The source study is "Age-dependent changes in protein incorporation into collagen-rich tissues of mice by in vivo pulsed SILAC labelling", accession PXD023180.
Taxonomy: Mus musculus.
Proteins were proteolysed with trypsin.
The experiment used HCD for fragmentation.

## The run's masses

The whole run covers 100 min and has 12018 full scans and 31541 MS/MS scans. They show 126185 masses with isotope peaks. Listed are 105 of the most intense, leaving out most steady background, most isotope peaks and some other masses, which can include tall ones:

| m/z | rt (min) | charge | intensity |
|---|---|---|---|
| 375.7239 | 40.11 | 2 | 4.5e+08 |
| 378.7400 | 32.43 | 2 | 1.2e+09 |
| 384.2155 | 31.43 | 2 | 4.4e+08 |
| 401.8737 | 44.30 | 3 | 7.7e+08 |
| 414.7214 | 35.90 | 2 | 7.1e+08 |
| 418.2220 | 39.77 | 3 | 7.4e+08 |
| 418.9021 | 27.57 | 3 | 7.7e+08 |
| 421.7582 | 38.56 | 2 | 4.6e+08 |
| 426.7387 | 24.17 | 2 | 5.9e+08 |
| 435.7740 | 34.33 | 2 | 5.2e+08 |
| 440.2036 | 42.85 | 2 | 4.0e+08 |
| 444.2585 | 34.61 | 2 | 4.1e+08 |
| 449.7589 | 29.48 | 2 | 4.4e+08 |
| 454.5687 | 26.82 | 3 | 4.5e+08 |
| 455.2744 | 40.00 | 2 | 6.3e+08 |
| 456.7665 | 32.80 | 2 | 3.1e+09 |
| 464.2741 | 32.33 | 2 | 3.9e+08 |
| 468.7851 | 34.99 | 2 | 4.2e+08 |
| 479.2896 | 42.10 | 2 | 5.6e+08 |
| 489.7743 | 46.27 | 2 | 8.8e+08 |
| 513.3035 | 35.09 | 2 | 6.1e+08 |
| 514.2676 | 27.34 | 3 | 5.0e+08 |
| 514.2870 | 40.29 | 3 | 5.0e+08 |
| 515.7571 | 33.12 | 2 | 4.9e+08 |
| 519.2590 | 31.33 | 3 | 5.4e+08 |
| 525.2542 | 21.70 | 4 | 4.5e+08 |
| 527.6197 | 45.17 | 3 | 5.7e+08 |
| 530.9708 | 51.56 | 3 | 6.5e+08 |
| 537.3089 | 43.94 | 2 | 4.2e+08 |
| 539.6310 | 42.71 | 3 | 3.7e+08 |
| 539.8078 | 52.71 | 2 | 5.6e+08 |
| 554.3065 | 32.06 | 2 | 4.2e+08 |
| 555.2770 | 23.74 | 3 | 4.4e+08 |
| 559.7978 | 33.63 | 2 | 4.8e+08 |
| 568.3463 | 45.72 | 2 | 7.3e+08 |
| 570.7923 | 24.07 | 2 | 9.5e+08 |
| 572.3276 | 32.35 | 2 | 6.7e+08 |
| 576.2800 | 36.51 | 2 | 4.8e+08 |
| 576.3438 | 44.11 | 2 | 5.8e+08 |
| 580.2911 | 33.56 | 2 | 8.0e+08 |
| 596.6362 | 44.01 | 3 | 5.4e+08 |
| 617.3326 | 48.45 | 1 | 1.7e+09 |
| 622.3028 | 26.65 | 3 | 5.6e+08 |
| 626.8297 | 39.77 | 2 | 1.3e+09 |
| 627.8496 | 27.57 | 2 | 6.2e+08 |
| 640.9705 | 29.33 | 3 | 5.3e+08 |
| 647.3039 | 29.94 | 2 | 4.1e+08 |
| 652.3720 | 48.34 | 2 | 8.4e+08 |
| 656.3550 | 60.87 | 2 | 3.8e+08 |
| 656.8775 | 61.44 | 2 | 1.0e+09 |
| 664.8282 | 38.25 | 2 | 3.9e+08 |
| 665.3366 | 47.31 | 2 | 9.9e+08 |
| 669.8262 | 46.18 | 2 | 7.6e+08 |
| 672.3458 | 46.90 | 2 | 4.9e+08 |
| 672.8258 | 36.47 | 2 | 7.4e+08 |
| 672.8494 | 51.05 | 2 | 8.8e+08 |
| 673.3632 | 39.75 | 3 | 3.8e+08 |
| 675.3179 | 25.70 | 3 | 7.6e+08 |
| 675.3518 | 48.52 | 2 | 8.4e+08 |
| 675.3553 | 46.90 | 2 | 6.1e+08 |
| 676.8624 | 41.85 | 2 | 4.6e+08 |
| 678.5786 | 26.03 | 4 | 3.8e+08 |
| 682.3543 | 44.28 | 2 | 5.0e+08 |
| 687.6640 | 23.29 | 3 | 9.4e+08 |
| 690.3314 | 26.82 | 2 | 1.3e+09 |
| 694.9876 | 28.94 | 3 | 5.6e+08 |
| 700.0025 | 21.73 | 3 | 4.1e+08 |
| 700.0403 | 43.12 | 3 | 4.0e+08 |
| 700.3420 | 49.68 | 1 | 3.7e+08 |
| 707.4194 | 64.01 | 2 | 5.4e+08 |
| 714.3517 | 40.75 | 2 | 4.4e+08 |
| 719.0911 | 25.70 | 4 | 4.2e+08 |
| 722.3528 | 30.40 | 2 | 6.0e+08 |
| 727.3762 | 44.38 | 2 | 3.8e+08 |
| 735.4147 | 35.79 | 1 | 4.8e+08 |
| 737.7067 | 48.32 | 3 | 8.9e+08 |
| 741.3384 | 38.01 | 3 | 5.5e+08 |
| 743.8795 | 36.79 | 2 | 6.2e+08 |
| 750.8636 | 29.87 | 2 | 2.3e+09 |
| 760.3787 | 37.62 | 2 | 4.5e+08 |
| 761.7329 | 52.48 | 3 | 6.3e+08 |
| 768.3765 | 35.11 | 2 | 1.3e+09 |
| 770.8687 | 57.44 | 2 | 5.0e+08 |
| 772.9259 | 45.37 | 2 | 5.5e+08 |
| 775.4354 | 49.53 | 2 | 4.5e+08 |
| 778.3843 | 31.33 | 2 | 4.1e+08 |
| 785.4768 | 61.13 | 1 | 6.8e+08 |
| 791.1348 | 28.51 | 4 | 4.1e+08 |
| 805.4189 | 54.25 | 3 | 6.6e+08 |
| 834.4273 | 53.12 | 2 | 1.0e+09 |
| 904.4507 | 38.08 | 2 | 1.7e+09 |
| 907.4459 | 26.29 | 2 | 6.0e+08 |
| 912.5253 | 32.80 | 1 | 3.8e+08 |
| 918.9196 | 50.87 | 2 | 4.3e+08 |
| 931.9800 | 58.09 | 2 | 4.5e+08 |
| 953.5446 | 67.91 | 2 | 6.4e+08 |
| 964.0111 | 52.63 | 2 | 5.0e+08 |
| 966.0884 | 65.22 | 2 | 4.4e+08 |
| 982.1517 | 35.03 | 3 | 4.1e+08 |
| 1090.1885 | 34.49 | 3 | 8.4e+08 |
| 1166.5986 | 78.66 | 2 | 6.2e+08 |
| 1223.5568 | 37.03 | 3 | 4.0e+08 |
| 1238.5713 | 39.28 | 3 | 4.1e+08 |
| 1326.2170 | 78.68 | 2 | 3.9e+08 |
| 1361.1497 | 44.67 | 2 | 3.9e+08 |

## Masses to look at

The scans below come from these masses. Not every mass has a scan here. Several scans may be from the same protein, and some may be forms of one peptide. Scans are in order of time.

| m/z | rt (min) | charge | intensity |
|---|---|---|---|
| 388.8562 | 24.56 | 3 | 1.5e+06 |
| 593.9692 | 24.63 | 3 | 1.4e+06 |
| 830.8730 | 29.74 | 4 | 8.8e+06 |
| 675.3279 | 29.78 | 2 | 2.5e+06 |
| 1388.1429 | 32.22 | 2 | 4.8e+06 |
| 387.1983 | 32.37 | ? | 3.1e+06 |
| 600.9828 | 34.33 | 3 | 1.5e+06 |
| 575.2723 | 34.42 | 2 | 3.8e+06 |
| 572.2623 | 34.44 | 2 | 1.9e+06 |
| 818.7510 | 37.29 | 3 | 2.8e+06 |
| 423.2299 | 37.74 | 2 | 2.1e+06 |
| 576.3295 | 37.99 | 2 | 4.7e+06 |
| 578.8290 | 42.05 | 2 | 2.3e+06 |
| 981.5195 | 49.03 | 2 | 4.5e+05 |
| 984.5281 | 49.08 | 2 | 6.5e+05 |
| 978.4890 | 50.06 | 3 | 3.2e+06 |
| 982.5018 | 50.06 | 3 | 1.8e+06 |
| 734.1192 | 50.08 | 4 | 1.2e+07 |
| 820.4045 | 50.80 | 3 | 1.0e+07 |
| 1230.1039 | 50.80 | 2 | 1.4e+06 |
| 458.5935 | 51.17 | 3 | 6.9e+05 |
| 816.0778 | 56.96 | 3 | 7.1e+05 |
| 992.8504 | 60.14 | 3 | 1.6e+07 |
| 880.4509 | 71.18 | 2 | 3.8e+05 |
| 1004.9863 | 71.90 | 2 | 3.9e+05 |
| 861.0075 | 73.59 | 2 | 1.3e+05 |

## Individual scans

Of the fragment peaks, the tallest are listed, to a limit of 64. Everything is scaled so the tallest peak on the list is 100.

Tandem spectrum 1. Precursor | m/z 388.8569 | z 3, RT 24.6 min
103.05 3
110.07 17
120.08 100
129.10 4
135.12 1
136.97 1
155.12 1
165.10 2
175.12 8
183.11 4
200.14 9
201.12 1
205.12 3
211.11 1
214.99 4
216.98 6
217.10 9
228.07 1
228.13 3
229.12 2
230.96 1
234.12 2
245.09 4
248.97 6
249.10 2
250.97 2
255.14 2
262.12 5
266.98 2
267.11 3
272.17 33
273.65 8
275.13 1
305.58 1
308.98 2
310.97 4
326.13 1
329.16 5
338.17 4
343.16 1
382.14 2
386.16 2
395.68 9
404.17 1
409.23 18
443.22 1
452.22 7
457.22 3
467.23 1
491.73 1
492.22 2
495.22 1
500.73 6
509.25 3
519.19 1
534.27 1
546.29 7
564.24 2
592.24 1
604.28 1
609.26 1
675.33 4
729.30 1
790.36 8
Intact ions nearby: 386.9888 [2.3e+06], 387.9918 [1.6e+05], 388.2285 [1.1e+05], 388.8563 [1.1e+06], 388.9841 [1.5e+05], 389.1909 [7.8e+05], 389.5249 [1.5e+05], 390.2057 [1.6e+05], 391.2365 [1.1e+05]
Explained peaks:
immonium H: 110.07
immonium F: 120.08
y(1): 175.12
int. NL-CO: 200.14
int. LD-CO: 201.12
y(3)++: 205.12
int. NL: 228.13
int. LD: 229.12
a(2): 234.12
b(2)-NH3: 245.09
int. EH-H2O: 249.10
y(2)-NH3: 255.14
b(2): 262.12
int. EH: 267.11
y(2): 272.17
y(4)++: 273.65
int. HH: 275.13
y(5)-H2O++: 329.16
y(5)++: 338.17
int. NLD: 343.16
int. DEH: 382.14
int. EHH-H2O: 386.16
y(6)++: 395.68
int. EHH: 404.17
y(3): 409.23
y(7)-H2O++: 443.22
y(7)++: 452.22
int. LDEH: 495.22
y(8)-NH3++: 500.73
y(8)++: 509.25
int. DEHH: 519.19
y(4): 546.29
y(5): 675.33
y(6): 790.36
Sequences that fit:
- FNLDEHHPR [secure, 99%]
From: Integrin, alpha 10 (Itga10, E9Q6R1)

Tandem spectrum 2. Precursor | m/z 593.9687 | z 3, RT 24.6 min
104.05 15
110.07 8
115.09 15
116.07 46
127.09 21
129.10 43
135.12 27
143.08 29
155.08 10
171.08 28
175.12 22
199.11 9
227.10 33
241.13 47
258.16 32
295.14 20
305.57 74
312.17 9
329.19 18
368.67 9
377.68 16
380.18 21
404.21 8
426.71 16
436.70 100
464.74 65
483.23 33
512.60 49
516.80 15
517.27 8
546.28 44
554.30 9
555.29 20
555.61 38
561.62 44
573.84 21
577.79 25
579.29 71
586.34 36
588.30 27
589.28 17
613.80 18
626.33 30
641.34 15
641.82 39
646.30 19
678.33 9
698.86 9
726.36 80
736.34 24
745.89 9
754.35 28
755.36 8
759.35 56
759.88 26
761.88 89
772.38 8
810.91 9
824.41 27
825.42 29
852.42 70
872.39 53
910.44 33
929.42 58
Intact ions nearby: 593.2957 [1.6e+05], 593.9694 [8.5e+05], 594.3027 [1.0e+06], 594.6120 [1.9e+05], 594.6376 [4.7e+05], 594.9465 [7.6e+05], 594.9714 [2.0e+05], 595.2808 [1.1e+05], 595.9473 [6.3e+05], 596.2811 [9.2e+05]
Explained peaks:
immonium M: 104.05
y(1): 116.07
int. GP-CO: 127.09
int. GP: 155.08
y(2)-H2O: 227.10
b(2)-NH3: 241.13
b(2): 258.16
b(3)-NH3: 312.17
b(3): 329.19
y(8)++: 426.71
b(8)++: 464.74
b(5): 554.30
y(5): 555.29
b(10)++: 577.79
p-NH3+++: 588.30
y(11)++: 613.80
y(6): 626.33
b(6): 641.34
b(12)++: 641.82
y(13)++: 726.36
y(7): 755.36
b(14)-NH3++: 759.88
y(14)++: 761.88
b(7): 772.38
b(15)-NH3++: 824.41
y(8): 852.42
Sequences that fit:
- TRAPQSMRPEAGPREP [secure, 99%]
From: von Willebrand factor A domain-containing protein 1 (Vwa1, Q8R2Z5)

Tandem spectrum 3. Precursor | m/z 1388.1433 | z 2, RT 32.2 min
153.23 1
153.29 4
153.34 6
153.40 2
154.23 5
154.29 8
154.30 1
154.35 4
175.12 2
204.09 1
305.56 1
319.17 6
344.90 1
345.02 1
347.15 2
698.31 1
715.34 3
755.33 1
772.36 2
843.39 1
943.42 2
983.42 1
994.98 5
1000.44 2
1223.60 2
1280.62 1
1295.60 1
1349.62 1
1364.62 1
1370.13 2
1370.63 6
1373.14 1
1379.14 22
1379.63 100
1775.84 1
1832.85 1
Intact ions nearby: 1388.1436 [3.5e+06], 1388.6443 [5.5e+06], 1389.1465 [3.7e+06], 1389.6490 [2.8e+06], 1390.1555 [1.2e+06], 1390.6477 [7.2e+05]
Explained peaks:
y(1): 175.12
y(3): 319.17
y(7)-NH3: 698.31
y(7): 715.34
y(8)-NH3: 755.33
y(8): 772.36
y(9): 843.39
b(10): 943.42
b(11)-NH3: 983.42
y(21)++: 994.98
b(11): 1000.44
y(13): 1223.60
y(14): 1280.62
y(28)++: 1295.60
b(15): 1364.62
p-H2O++: 1379.14
p-NH3++: 1379.63
y(19): 1775.84
y(20): 1832.85
Sequences that fit:
- QGPSGSSGERGPP[+15.9949]GPMGPP[+15.9949]GLAGPP[+15.9949]GESGR [outside chance, 30%]
From: Collagen alpha-1(I) chain (Col1a1, P11087), if the peptide is right

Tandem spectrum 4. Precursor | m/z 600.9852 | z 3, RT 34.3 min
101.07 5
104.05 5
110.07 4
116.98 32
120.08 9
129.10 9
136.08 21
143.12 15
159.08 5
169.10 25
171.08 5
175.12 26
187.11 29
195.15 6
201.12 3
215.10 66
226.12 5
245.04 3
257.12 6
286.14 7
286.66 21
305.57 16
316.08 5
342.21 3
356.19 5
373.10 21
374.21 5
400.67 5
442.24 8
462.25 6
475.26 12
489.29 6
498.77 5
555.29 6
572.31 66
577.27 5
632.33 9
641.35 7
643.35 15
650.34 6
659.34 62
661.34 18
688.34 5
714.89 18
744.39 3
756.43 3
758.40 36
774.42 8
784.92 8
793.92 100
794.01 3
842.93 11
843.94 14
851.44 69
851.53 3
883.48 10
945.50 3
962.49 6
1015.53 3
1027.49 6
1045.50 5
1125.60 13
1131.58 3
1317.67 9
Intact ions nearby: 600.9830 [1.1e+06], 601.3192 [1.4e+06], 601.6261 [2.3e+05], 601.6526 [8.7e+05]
Explained peaks:
immonium Q: 101.07
immonium F: 120.08
int. AS: 159.08
int. AP: 169.10
y(1): 175.12
a(2): 187.11
int. SL: 201.12
b(2): 215.10
int. PQ: 226.12
b(3): 286.14
y(5)++: 286.66
y(3): 374.21
int. ASFR: 462.25
y(4): 475.26
y(5)-NH3: 555.29
y(5): 572.31
y(12)++: 641.35
y(6): 643.35
y(13)++: 714.89
y(7): 756.43
y(14)++: 758.40
y(15)-H2O++: 784.92
y(15)++: 793.92
y(16)++: 851.44
b(10)-H2O: 1027.49
b(10): 1045.50
y(11): 1125.60
Sequences that fit:
- VDASFRPQGSLAPTAQR [secure, 99%]
From: Integrin, alpha 10 (Itga10, E9Q6R1)

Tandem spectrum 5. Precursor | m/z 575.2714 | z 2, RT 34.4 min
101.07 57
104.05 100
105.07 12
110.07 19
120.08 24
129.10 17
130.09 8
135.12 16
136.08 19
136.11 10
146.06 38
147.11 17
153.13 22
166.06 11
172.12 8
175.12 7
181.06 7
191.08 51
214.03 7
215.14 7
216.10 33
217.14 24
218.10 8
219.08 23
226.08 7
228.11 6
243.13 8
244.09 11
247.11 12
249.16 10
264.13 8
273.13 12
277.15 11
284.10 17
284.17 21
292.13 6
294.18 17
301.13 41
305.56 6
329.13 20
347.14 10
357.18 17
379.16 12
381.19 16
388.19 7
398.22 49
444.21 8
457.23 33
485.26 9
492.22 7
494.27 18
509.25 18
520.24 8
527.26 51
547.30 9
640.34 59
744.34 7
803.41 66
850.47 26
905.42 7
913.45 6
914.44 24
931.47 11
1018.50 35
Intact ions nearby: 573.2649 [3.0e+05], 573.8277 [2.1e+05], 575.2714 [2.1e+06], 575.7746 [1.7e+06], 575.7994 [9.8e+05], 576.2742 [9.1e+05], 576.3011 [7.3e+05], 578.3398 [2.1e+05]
Explained peaks:
immonium Q: 101.07
immonium M: 104.05
y(1)-H2O: 135.12
immonium Y: 136.08
y(1)-NH3: 136.11
y(1): 153.13
a(2): 191.08
int. LE-CO: 215.14
int. SQ: 216.10
b(2): 219.08
int. EN-H2O: 226.08
int. LE: 243.13
int. EN: 244.09
int. YL-CO: 249.16
y(4)++: 264.13
int. YL: 277.15
y(2): 284.17
int. QY: 292.13
b(3)-H2O: 329.13
b(3): 347.14
int. LEN: 357.18
int. SQY: 379.16
y(3)-NH3: 381.19
y(3): 398.22
y(7)-H2O++: 457.23
y(4)-H2O: 509.25
int. YLEN: 520.24
y(4): 527.26
y(5): 640.34
y(6): 803.41
y(7)-H2O: 913.45
y(7)-NH3: 914.44
y(7): 931.47
y(8): 1018.50
Sequences that fit:
- MSQYLENMK[+6.0201] [secure, 99%]
From: NADH-cytochrome b5 reductase 3 (Cyb5r3, Q9DCN2)

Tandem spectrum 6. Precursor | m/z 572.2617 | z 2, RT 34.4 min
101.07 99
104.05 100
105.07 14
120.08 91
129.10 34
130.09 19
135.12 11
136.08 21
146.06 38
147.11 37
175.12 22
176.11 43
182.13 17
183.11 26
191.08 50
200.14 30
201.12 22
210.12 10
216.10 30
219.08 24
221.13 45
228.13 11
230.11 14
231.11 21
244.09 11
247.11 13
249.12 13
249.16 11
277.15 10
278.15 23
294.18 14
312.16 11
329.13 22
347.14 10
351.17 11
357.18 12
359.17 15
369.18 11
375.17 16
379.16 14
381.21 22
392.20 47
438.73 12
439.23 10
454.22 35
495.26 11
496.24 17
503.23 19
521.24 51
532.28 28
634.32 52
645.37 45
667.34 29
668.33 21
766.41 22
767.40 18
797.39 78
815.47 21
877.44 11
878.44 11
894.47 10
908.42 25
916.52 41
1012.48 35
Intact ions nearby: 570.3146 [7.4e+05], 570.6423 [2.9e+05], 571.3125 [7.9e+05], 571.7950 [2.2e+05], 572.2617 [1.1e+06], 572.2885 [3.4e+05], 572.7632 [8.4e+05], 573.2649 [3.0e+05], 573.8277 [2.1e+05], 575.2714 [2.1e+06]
Compared with scan 5, this peptide measures about 6.02 Da lighter. Recurring here: scan 5's b(2) and b(3). Moved by the same mass: scan 5's y(1) to 147.11, y(2) to 278.15, y(3) to 392.20, y(4) to 521.24, y(5) to 634.32.
Explained peaks:
immonium Q: 101.07
immonium M: 104.05
y(1)-H2O: 129.10
y(1)-NH3: 130.09
immonium Y: 136.08
y(1): 147.11
a(2): 191.08
b(2): 219.08
y(2): 278.15
b(3)-H2O: 329.13
b(3): 347.14
int. LEN: 357.18
y(3)-NH3: 375.17
int. SQY: 379.16
y(3): 392.20
y(7)-H2O++: 454.22
y(4)-H2O: 503.23
y(4): 521.24
y(5): 634.32
y(6): 797.39
y(7)-NH3: 908.42
y(8): 1012.48
Sequences that fit:
- MSQYLENMK [secure, 99%]
From: NADH-cytochrome b5 reductase 3 (Cyb5r3, Q9DCN2)
Another precursor seems to contribute: FTQVTANSFK, charge 2, m/z 571.80; its peaks: b(2) 249.12, y(2) 294.18, y(3) 381.21, y(4) 495.26, y(6) 667.34, y(7) 766.41, y(8) 894.47

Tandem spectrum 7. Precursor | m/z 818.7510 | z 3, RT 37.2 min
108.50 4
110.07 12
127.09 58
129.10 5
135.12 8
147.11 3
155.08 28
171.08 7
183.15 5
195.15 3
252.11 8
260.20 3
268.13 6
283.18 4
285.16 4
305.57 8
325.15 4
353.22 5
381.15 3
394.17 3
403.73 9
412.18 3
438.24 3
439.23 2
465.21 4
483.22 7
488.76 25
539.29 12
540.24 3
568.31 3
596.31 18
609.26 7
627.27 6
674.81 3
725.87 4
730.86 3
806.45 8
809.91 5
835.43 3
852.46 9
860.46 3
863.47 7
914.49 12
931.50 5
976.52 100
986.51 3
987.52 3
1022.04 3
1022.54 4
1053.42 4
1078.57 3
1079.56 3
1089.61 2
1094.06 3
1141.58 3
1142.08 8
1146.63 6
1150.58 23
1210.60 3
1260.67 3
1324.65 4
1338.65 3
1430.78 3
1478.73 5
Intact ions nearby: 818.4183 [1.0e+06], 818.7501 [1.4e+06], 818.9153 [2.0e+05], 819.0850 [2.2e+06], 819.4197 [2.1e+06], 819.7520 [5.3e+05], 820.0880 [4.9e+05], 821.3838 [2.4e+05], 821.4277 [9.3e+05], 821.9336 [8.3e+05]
Explained peaks:
a(2): 127.09
b(2): 155.08
int. P[+15.9949]G: 171.08
b(3): 268.13
int. PGK: 283.18
int. GLN: 285.16
b(4): 325.15
b(5)-H2O: 394.17
y(8)++: 403.73
b(5): 412.18
int. P[+15.9949]GPIG: 438.24
b(6)-H2O: 465.21
b(6): 483.22
y(10)++: 488.76
y(5): 539.29
b(7): 540.24
int. PGKDGL: 568.31
y(6): 596.31
b(8)-H2O: 609.26
b(8): 627.27
b(16)-NH3++: 674.81
b(17)-H2O++: 730.86
y(8): 806.45
y(9): 863.47
y(19)++: 914.49
y(10): 976.52
y(21)++: 986.51
y(22)++: 1022.04
y(22)++ M+1: 1022.54
y(11): 1089.61
y(24)++: 1094.06
y(25)-H2O++: 1141.58
y(25)-NH3++: 1142.08
y(12): 1146.63
y(25)++: 1150.58
y(13): 1260.67
y(15): 1430.78
b(17): 1478.73
Sequences that fit:
- GPP[+15.9949]GSAGSPGKDGLNGLP[+15.9949]GPIGPP[+15.9949]GPR [favoured, 65%]
From: Collagen alpha-1(I) chain (Col1a1, P11087), if the peptide is right

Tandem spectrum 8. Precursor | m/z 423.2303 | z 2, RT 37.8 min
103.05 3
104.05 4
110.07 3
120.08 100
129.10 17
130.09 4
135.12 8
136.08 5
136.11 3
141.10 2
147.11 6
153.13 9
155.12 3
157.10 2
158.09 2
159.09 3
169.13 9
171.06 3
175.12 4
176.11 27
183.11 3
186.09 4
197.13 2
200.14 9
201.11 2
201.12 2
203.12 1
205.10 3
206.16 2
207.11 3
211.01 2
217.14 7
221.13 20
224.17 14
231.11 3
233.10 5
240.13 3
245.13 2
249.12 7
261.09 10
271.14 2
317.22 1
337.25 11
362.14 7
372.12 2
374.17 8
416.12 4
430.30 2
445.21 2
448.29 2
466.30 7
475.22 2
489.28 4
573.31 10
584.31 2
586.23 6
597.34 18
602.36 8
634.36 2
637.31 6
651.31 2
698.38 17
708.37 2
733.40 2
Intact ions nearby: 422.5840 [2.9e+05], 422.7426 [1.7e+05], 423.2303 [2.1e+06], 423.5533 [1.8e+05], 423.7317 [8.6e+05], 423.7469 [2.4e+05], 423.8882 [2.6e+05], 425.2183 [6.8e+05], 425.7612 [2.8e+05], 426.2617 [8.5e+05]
Explained peaks:
immonium M: 104.05
immonium F: 120.08
y(1)-H2O: 135.12
y(1)-NH3: 136.11
y(1): 153.13
int. TM-CO: 205.10
y(2)-H2O: 206.16
a(2): 221.13
y(2): 224.17
b(2)-H2O: 231.11
int. TM: 233.10
b(2): 249.12
int. ME: 261.09
y(3): 337.25
int. TME: 362.14
int. MEL: 374.17
int. MELA: 445.21
y(4)-H2O: 448.29
y(4): 466.30
int. TMEL: 475.22
y(5): 597.34
y(6): 698.38
Sequences that fit:
- FTMELAK[+6.0201] [secure, 99%]
From: Glutamate dehydrogenase 1, mitochondrial (Glud1, P26443)

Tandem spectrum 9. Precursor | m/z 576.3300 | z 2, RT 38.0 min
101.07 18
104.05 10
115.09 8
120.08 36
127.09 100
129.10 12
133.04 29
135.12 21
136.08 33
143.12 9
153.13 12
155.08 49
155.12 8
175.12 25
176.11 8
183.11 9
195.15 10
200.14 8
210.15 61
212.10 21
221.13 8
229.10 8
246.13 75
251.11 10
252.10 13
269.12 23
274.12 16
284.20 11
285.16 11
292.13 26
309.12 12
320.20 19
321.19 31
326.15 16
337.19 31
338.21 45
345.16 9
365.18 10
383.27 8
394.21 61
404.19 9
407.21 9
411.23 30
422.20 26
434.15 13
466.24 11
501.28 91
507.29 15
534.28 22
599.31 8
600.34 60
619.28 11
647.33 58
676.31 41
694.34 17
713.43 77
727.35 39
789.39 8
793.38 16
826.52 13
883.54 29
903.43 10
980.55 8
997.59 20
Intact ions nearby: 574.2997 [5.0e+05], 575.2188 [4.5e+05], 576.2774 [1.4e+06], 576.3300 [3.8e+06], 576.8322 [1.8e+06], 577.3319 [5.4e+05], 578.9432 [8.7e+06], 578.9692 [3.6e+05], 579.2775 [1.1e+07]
Explained peaks:
immonium Q: 101.07
a(2): 127.09
y(1)-H2O: 135.12
immonium Y: 136.08
y(1): 153.13
b(2): 155.08
y(2): 210.15
int. PN: 212.10
b(3)-H2O: 251.11
b(3)-NH3: 252.10
b(3): 269.12
int. GLL: 284.20
int. NGL: 285.16
int. YQ: 292.13
b(4)-NH3: 309.12
y(3)-H2O: 320.20
y(3)-NH3: 321.19
b(4): 326.15
y(3): 338.21
int. GLLV: 383.27
b(5)-NH3: 422.20
y(4): 501.28
y(5): 600.34
y(6): 713.43
y(7): 826.52
y(8): 883.54
y(9)-NH3: 980.55
y(9): 997.59
Sequences that fit:
- GPNGLLVYQGK[+6.0201] [secure, 99%]
From: NADH-cytochrome b5 reductase 3 (Cyb5r3, Q9DCN2)

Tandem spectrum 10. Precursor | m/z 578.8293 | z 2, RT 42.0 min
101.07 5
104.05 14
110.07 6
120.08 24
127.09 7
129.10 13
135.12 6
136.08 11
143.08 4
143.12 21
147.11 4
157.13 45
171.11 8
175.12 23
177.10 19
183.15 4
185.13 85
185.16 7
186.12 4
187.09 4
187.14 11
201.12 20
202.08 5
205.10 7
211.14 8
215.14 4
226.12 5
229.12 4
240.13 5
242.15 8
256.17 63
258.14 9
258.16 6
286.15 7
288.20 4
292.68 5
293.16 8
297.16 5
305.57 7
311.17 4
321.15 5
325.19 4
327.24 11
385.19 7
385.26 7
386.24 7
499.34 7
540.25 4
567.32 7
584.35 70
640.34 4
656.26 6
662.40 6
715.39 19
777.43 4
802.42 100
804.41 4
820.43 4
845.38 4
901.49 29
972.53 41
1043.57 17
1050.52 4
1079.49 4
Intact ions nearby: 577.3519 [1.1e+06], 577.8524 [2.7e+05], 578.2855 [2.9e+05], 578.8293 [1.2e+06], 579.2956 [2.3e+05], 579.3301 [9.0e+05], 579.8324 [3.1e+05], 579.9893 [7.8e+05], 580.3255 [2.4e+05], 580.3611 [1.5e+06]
Explained peaks:
immonium Q: 101.07
immonium M: 104.05
int. AA: 143.08
int. AV-CO: 143.12
a(2): 157.13
int. AV: 171.11
y(1): 175.12
b(2): 185.13
int. PQ: 226.12
int. AVS-H2O: 240.13
int. AAV: 242.15
b(3): 256.17
int. AVS: 258.14
y(2): 288.20
y(5)++: 292.68
int. PQA: 297.16
y(5)-NH3: 567.32
y(5): 584.35
y(6): 715.39
y(7): 802.42
y(8): 901.49
y(9): 972.53
y(10): 1043.57
Sequences that fit:
- IAAVSMPQALR [secure, 99%]
From: Integrin, alpha 10 (Itga10, E9Q6R1)

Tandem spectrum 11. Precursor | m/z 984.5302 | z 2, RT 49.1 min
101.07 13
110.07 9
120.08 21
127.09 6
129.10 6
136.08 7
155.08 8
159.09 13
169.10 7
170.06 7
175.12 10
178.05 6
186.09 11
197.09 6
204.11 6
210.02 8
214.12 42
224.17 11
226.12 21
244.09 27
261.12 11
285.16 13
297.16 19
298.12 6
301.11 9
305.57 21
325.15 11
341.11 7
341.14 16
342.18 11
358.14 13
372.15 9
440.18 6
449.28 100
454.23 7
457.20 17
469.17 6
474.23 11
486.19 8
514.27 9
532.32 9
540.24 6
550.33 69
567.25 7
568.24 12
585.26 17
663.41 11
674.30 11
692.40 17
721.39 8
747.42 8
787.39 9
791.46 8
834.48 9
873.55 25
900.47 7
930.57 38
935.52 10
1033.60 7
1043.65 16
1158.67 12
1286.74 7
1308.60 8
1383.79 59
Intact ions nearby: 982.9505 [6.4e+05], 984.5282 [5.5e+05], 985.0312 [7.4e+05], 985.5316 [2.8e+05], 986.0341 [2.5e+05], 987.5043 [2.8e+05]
Explained peaks:
immonium Q: 101.07
int. PG-CO: 127.09
int. PG: 155.08
int. NA: 186.09
b(2)-NH3: 197.09
b(2): 214.12
y(2): 224.17
int. QP: 226.12
int. DQ: 244.09
b(3): 285.16
int. PQA: 297.16
int. GDQ: 301.11
b(4)-NH3: 325.15
int. DQP: 341.14
b(4): 342.18
int. NAGD: 358.14
int. AGDQ: 372.15
b(5)-NH3: 440.18
y(4): 449.28
int. PGADL: 454.23
b(5): 457.20
y(5)-H2O: 532.32
y(5): 550.33
b(6)-H2O: 567.25
b(6)-NH3: 568.24
b(6): 585.26
y(6): 663.41
y(14)++: 692.40
y(15)-H2O++: 747.42
y(8): 873.55
y(9): 930.57
y(10): 1043.65
y(11): 1158.67
y(13): 1286.74
y(14): 1383.79
Sequences that fit:
- VNAGDQPGADLGPLITPQAK[+6.0201] [secure, 99%]
From: Methylmalonate-semialdehyde/malonate-semialdehyde dehydrogenase [acylating], mitochondrial (Aldh6a1, Q9EQ20)

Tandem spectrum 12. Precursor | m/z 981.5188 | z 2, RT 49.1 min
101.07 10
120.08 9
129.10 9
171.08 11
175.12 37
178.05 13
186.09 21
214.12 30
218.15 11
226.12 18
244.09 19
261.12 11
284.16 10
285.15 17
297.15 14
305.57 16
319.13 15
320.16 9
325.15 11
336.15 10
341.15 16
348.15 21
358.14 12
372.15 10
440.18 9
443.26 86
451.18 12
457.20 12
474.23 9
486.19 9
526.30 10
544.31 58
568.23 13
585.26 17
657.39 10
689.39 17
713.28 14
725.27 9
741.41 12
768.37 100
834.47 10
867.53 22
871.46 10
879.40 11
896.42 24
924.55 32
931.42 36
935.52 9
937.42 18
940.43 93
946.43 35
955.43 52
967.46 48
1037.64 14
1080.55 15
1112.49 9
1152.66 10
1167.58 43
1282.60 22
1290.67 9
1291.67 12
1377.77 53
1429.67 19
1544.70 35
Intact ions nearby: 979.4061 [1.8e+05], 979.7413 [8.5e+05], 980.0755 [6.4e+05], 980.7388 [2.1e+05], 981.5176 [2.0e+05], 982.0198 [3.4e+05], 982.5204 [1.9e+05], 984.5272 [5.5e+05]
Against scan 11, this peptide measures about 6.02 Da lighter. The peaks in common include scan 11's b(2), b(3), b(5) and b(6). Moved by the same mass: that scan's y(2) to 218.15, y(4) to 443.26, y(5) to 544.31, y(6) to 657.39, y(8) to 867.53.
Explained peaks:
immonium Q: 101.07
y(1)-H2O: 129.10
b(2): 214.12
y(2): 218.15
int. PGA: 226.12
int. AGD: 244.09
b(3): 285.15
int. PQA: 297.15
b(4)-NH3: 325.15
int. DQP: 341.15
int. NAGD: 358.14
int. AGDQ: 372.15
b(5)-NH3: 440.18
y(4): 443.26
b(5): 457.20
y(5)-H2O: 526.30
y(5): 544.31
b(6)-NH3: 568.23
b(6): 585.26
y(6): 657.39
y(14)++: 689.39
y(8): 867.53
y(9): 924.55
y(10): 1037.64
y(11): 1152.66
y(14): 1377.77
Sequences that fit:
- VNAGDQPGADLGPLITPQAK [secure, 99%]
From: Methylmalonate-semialdehyde/malonate-semialdehyde dehydrogenase [acylating], mitochondrial (Aldh6a1, Q9EQ20)

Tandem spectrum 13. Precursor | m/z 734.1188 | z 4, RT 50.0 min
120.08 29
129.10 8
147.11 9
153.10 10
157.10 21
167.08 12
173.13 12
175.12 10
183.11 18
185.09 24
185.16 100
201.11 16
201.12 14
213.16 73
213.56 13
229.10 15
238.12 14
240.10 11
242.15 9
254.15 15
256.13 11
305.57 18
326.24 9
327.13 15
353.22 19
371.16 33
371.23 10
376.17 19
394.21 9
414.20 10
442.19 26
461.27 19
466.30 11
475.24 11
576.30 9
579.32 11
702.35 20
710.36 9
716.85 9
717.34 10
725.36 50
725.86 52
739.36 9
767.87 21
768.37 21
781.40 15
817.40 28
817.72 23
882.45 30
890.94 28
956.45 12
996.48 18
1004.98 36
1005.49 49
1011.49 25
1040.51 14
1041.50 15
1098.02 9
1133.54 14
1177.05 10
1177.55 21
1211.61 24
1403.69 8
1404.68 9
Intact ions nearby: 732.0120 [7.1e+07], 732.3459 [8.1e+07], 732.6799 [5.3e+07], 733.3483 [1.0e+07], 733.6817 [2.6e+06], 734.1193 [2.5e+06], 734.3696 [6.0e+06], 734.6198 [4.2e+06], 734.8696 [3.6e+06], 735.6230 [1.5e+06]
Explained peaks:
immonium F: 120.08
y(1)-H2O: 129.10
y(1): 147.11
int. GV: 157.10
int. PS-H2O: 167.08
int. IS-CO: 173.13
int. IS-H2O: 183.11
int. PS: 185.09
a(2): 185.16
int. PM-CO: 201.11
int. IS: 201.12
b(2): 213.16
int. PM: 229.10
int. SAP-H2O: 238.12
int. SAP: 256.13
b(3): 326.24
int. PSAD: 371.16
int. PMF: 376.17
int. PSADA: 442.19
y(4): 461.27
b(5)-H2O: 466.30
int. PMFV: 475.24
y(5): 576.30
y(12)++: 702.35
y(6): 739.36
y(13)++: 767.87
y(13)++ M+1: 768.37
y(14)++: 817.40
y(15)++: 890.94
y(16)++: 956.45
y(17)++: 1004.98
y(17)++ M+1: 1005.49
y(18)++: 1040.51
y(21)++: 1177.05
y(21)++ M+1: 1177.55
y(12): 1403.69
y(12) M+1: 1404.68
Sequences that fit:
- VIISAPSADAPMFVMGVNHEKYDNSLK [secure, 99%]
From: Glyceraldehyde-3-phosphate dehydrogenase (Gapdh, P16858)

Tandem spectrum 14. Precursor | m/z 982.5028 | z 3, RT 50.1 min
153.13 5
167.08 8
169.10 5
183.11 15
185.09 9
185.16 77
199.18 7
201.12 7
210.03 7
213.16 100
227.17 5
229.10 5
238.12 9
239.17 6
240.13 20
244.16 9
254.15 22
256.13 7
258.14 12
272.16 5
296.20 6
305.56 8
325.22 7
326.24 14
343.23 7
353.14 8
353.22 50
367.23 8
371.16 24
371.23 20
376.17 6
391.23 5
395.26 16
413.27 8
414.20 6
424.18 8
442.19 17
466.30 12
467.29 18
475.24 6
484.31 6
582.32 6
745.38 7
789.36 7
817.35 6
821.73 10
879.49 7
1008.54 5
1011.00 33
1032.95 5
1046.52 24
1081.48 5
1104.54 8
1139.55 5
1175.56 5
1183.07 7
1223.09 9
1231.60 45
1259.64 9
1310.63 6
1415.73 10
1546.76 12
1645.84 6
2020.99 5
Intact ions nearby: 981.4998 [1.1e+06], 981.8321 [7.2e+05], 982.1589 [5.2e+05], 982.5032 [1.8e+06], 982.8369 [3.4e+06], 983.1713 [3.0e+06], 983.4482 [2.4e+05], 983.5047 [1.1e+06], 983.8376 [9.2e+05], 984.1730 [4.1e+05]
Compared with scan 13, the neutral mass is about 12.04 Da heavier. Shared peaks include that scan's b(2) and b(3). Moved by the same mass, divided by the ion's charge: scan 13's y(12) to 1415.73, y(17)++ to 1011.00, y(18)++ to 1046.52, y(21)++ to 1183.07.
Explained peaks:
y(1): 153.13
int. PS-H2O: 167.08
int. AP: 169.10
int. IS-H2O: 183.11
int. PS: 185.09
a(2): 185.16
int. II-CO: 199.18
int. IS: 201.12
b(2): 213.16
int. II: 227.17
int. PM: 229.10
int. SAP-H2O: 238.12
int. ISA-H2O: 254.15
int. SAP: 256.13
int. ISA: 272.16
b(3): 326.24
int. PSAD: 371.16
int. PMF: 376.17
b(4)-H2O: 395.26
b(4): 413.27
int. PSADA: 442.19
b(5)-H2O: 466.30
y(4): 467.29
int. PMFV: 475.24
b(5): 484.31
y(5): 582.32
y(6): 745.38
y(7): 879.49
y(8): 1008.54
y(17)++: 1011.00
y(18)++: 1046.52
y(20)++: 1139.55
y(21)++: 1183.07
y(22)-NH3++: 1223.09
y(22)++: 1231.60
y(10): 1259.64
y(24)++: 1310.63
y(12): 1415.73
y(13): 1546.76
y(14): 1645.84
y(17): 2020.99
Sequences that fit:
- VIISAPSADAPMFVMGVNHEK[+6.0201]YDNSLK[+6.0201] [secure, 99%]
From: Glyceraldehyde-3-phosphate dehydrogenase (Gapdh, P16858)

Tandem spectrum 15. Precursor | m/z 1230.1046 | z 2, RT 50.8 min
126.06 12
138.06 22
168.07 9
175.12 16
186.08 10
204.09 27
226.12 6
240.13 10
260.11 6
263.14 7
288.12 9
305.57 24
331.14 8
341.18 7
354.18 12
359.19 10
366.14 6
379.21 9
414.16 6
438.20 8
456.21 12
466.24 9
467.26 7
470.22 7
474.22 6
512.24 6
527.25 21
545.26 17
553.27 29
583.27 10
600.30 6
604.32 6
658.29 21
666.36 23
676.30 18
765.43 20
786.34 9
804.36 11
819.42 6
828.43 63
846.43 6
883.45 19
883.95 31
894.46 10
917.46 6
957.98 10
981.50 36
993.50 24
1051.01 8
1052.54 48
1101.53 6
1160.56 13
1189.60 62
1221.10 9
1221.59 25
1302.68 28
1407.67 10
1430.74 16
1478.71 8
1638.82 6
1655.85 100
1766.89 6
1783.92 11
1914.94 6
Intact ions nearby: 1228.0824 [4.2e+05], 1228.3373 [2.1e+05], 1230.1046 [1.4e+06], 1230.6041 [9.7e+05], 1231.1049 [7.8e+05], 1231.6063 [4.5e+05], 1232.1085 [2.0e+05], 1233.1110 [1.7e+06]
Explained peaks:
y(1): 175.12
int. QP: 226.12
b(3)-H2O: 240.13
int. MQ: 260.11
int. TDA: 288.12
int. AMQ: 331.14
b(4)-H2O: 341.18
int. QPQ: 354.18
b(4): 359.19
y(3): 379.21
b(5)-H2O: 456.21
y(4): 466.24
int. PQQL: 467.26
b(5): 474.22
b(6)-H2O: 527.25
b(6): 545.26
y(5): 553.27
int. PQQLH: 604.32
b(7)-H2O: 658.29
y(6): 666.36
b(7): 676.30
y(7): 765.43
b(8)-H2O: 786.34
b(8): 804.36
y(15)-H2O++: 819.42
y(15)++: 828.43
y(16)-H2O++: 883.45
y(16)-NH3++: 883.95
y(8): 894.46
y(17)++: 957.98
y(9): 981.50
y(18)++: 993.50
y(19)++: 1051.01
y(10): 1052.54
y(20)++: 1101.53
y(11): 1189.60
p-H2O++: 1221.10
p-NH3++: 1221.59
y(12): 1302.68
b(13): 1407.67
y(13): 1430.74
b(14): 1478.71
y(15)-NH3: 1638.82
y(15): 1655.85
y(16)-NH3: 1766.89
y(16): 1783.92
y(17): 1914.94
Sequences that fit:
- GSITDAMQPQQLHASEVLSSGFR [secure, 99%]
From: von Willebrand factor A domain-containing protein 1 (Vwa1, Q8R2Z5)

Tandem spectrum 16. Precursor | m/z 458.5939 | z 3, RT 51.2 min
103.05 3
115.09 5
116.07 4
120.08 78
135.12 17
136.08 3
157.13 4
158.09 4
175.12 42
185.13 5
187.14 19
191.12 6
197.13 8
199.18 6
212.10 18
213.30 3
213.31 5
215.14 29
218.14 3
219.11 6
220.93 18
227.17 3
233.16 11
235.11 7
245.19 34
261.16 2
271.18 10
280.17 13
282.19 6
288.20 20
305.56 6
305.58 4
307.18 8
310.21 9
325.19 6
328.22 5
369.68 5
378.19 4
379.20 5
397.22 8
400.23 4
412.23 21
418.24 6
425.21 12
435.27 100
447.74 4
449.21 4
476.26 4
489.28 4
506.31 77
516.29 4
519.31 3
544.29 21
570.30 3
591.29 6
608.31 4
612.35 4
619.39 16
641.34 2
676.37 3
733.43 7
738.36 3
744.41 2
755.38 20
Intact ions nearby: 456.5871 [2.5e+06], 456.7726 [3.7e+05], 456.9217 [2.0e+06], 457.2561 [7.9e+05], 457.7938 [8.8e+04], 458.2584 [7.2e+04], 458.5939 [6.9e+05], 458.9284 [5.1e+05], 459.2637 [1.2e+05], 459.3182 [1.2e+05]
Explained peaks: no ion series assigned
Sequences that fit: no confident match

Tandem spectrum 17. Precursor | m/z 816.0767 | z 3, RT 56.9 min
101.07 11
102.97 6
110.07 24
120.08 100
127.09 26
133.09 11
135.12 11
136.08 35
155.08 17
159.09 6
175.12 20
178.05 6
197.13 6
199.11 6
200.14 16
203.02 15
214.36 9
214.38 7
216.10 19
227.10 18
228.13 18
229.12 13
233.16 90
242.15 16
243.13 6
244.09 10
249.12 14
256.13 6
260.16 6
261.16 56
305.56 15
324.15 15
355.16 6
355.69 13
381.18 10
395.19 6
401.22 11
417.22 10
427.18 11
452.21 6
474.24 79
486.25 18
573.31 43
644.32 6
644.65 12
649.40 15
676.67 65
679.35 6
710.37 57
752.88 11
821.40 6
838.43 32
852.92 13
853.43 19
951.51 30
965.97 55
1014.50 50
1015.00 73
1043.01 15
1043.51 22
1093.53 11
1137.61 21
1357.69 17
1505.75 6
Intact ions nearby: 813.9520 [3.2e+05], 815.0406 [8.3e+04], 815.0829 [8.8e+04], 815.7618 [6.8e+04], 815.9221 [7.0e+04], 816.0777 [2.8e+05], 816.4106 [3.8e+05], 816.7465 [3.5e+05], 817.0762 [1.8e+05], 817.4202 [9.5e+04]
Explained peaks:
immonium Q: 101.07
immonium H: 110.07
immonium F: 120.08
int. GP-CO: 127.09
immonium Y: 136.08
int. GP: 155.08
y(1): 175.12
int. PE-CO: 199.11
int. PE: 227.10
a(2): 233.16
int. LQ: 242.15
int. FT: 249.12
int. TGP: 256.13
b(2): 261.16
int. PPE: 324.15
y(7)++: 355.69
int. GPPE: 381.18
int. PPEA: 395.19
b(4)-H2O: 401.22
y(4): 417.22
int. PEAE: 427.18
y(5): 474.24
y(6): 573.31
y(13)++: 679.35
y(7): 710.37
y(14)++: 752.88
y(8)-NH3: 821.40
y(8): 838.43
y(16)++: 852.92
y(16)++ M+1: 853.43
y(9): 951.51
y(18)++: 965.97
y(19)++: 1014.50
y(19)++ M+1: 1015.00
y(20)++: 1043.01
y(20)++ M+1: 1043.51
y(21)++: 1093.53
y(11): 1137.61
y(13): 1357.69
Sequences that fit:
- LFTGPPEAEFGYSVLQHVGGGQR [secure, 99%]
From: Integrin, alpha 10 (Itga10, E9Q6R1)

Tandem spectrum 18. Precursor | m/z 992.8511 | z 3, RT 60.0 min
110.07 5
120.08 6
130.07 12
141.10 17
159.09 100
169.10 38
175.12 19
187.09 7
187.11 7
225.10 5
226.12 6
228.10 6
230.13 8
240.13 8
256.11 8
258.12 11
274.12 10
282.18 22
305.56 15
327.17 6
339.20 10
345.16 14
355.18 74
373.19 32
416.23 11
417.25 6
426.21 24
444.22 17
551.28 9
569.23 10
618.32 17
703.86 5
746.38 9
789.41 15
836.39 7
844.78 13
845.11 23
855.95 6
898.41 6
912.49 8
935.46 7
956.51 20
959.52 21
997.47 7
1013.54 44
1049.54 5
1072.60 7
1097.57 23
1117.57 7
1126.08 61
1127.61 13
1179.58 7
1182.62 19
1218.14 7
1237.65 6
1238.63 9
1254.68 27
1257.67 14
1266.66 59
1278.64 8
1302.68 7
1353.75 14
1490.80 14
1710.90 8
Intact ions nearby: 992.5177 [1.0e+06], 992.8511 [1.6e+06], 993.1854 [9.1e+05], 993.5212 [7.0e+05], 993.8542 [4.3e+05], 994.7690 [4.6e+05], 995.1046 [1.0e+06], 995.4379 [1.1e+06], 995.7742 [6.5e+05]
Explained peaks:
immonium H: 110.07
immonium W: 159.09
b(2)-H2O: 169.10
y(1): 175.12
b(2): 187.11
int. WA-CO: 230.13
int. APA: 240.13
int. SW-H2O: 256.11
int. WA: 258.12
int. SW: 274.12
int. PAL: 282.18
int. PLQ: 339.20
int. SWA: 345.16
b(3)-H2O: 355.18
b(3): 373.19
a(4): 416.23
y(3): 417.25
b(4)-H2O: 426.21
b(4): 444.22
int. PALGPD: 551.28
y(6): 618.32
y(7): 746.38
y(16)++: 855.95
y(17)++: 912.49
y(9): 956.51
y(10): 1013.54
y(21)++: 1097.57
y(22)-NH3++: 1117.57
y(22)++: 1126.08
y(23)++: 1182.62
y(24)++: 1218.14
y(12)-NH3: 1237.65
y(12): 1254.68
y(25)++: 1266.66
y(13): 1353.75
y(14): 1490.80
y(16): 1710.90
Sequences that fit:
- VSWAPALGPDSALGYHVQLGPLQGGSLER picked at isotope +1 [probable, 90%]
From: von Willebrand factor A domain-containing protein 1 (Vwa1, Q8R2Z5)

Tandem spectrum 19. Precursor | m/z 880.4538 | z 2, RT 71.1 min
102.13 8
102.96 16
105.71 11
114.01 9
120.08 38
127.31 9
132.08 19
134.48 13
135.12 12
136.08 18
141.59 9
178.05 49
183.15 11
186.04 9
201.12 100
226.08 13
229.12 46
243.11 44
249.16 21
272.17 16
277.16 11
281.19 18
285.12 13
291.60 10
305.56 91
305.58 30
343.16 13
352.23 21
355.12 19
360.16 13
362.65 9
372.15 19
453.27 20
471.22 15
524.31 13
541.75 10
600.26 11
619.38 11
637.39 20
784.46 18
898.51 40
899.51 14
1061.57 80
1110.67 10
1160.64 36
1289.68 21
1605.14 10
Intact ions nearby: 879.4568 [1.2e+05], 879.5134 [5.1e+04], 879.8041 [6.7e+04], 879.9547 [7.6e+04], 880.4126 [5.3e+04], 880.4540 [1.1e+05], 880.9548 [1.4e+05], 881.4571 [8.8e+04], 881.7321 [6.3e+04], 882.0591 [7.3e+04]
Explained peaks:
immonium F: 120.08
y(1)-H2O: 135.12
immonium Y: 136.08
a(2): 201.12
b(2): 229.12
int. NQ: 243.11
y(3): 281.19
b(3): 343.16
y(4): 352.23
int. NQE: 372.15
y(5): 453.27
b(4): 471.22
y(6): 524.31
b(5): 600.26
y(7)-H2O: 619.38
y(7): 637.39
y(8): 784.46
y(9): 898.51
y(9) M+1: 899.51
y(10): 1061.57
y(11): 1160.64
y(12): 1289.68
Sequences that fit:
- DINQEVYNFLATAGAK[+6.0201] [secure, 99%]
From: Aconitate hydratase, mitochondrial (Aco2, Q99KI0)

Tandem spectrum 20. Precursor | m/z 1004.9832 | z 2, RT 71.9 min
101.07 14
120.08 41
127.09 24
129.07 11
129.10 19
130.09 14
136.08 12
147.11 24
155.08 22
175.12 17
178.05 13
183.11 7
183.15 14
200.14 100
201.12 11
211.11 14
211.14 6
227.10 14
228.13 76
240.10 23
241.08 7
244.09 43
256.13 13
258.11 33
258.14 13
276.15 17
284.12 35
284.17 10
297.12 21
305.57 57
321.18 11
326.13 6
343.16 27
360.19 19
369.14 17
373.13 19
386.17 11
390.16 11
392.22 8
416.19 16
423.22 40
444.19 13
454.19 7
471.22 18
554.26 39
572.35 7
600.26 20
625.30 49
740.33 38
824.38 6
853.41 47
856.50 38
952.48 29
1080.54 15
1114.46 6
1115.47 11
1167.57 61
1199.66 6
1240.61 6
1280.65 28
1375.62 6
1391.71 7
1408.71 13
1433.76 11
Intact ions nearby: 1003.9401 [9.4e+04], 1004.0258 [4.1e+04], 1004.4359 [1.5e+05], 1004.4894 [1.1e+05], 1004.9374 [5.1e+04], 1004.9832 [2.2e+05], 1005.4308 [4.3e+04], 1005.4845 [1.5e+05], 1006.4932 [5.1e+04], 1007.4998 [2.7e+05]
Explained peaks:
immonium Q: 101.07
immonium F: 120.08
y(1)-H2O: 129.10
y(1)-NH3: 130.09
y(1): 147.11
int. LS-H2O: 183.11
a(2): 200.14
int. LS: 201.12
b(2)-NH3: 211.11
b(2): 228.13
int. QE-H2O: 240.10
int. DQ: 244.09
int. QE: 258.11
y(2)-H2O: 258.14
y(2): 276.15
b(3)-NH3: 326.13
b(3): 343.16
int. DQE: 373.13
int. QEQ: 386.17
y(3): 423.22
b(4)-NH3: 454.19
b(4): 471.22
y(4): 554.26
b(5): 600.26
y(5): 625.30
y(6): 740.33
b(7)-NH3: 824.38
y(7): 853.41
y(8): 952.48
y(9): 1080.54
y(10): 1167.57
y(11): 1280.65
y(12): 1408.71
Sequences that fit:
- NLDQEQLSQVLDAMFEK picked at isotope +1 [probable, 85%]
From: cAMP-dependent protein kinase type II-alpha regulatory subunit (Prkar2a, P12367)

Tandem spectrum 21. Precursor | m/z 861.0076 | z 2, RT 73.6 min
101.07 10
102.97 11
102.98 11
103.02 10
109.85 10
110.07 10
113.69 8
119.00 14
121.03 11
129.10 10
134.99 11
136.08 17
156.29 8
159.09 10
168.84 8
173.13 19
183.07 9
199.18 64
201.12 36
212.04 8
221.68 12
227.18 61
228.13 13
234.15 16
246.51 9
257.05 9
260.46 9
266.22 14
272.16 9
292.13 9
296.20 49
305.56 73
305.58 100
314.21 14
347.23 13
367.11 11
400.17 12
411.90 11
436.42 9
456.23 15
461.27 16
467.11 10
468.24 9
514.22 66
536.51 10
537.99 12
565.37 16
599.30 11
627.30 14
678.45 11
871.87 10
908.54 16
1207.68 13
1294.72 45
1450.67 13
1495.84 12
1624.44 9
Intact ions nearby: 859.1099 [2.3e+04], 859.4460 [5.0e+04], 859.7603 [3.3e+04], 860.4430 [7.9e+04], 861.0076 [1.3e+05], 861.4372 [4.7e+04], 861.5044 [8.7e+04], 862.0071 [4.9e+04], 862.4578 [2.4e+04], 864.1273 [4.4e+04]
Explained peaks:
a(2): 199.18
b(2): 227.18
y(2): 266.22
int. ISA: 272.16
b(3)-H2O: 296.20
b(3): 314.21
y(5): 565.37
y(6): 678.45
y(8): 908.54
y(11): 1207.68
y(12): 1294.72
Sequences that fit:
- ILSISADIETIGEILK[+6.0201] [secure, 99%]
From: Heterogeneous nuclear ribonucleoprotein K (Hnrnpk, P61979)

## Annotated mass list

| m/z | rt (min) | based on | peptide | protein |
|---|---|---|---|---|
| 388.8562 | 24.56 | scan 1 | FNLDEHHPR | Itga10 |
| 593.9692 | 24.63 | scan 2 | TRAPQSMRPEAGPREP | Vwa1 |
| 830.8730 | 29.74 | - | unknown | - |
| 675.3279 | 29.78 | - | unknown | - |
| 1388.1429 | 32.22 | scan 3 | QGPSGSSGERGPP[+15.9949]GPMGPP[+15.9949]GLAGPP[+15.9949]GESGR (only a guess) | Col1a1, if the peptide is right |
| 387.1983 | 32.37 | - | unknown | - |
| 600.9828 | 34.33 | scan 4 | VDASFRPQGSLAPTAQR | Itga10 |
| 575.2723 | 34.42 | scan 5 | MSQYLENMK[+6.0201] | Cyb5r3 |
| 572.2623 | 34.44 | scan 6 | MSQYLENMK | Cyb5r3 |
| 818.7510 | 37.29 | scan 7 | GPP[+15.9949]GSAGSPGKDGLNGLP[+15.9949]GPIGPP[+15.9949]GPR (uncertain) | Col1a1, if the peptide is right |
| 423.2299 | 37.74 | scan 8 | FTMELAK[+6.0201] | Glud1 |
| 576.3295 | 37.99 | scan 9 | GPNGLLVYQGK[+6.0201] | Cyb5r3 |
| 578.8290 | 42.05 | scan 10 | IAAVSMPQALR | Itga10 |
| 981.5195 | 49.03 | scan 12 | VNAGDQPGADLGPLITPQAK | Aldh6a1 |
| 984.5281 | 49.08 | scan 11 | VNAGDQPGADLGPLITPQAK[+6.0201] | Aldh6a1 |
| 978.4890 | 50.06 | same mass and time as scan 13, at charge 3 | VIISAPSADAPMFVMGVNHEKYDNSLK | Gapdh |
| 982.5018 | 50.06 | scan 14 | VIISAPSADAPMFVMGVNHEK[+6.0201]YDNSLK[+6.0201] | Gapdh |
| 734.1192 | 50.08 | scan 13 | VIISAPSADAPMFVMGVNHEKYDNSLK | Gapdh |
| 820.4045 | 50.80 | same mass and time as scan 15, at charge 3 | GSITDAMQPQQLHASEVLSSGFR | Vwa1 |
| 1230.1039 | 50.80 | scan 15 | GSITDAMQPQQLHASEVLSSGFR | Vwa1 |
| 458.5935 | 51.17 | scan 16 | unknown | - |
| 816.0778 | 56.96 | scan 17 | LFTGPPEAEFGYSVLQHVGGGQR | Itga10 |
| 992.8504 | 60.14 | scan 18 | VSWAPALGPDSALGYHVQLGPLQGGSLER picked at isotope +1 | Vwa1 |
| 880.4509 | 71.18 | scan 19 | DINQEVYNFLATAGAK[+6.0201] | Aco2 |
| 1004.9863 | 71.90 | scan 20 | NLDQEQLSQVLDAMFEK picked at isotope +1 | Prkar2a |
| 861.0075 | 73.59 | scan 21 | ILSISADIETIGEILK[+6.0201] | Hnrnpk |

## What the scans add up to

- Scans 1, 4, 10 and 17: 4 peptides of Integrin, alpha 10 (Itga10, E9Q6R1). These scans cover residues 23-54, 145-161 and 599-609 of its 1167 residues.
- Scans 2, 15 and 18: 3 peptides of von Willebrand factor A domain-containing protein 1 (Vwa1, Q8R2Z5). These scans cover residues 207-229, 323-351 and 400-415 of its 415 residues.
- Scans 5, 6 and 9: 2 peptides of NADH-cytochrome b5 reductase 3 (Cyb5r3, Q9DCN2). These scans cover residues 127-135 and 144-154 of its 301 residues.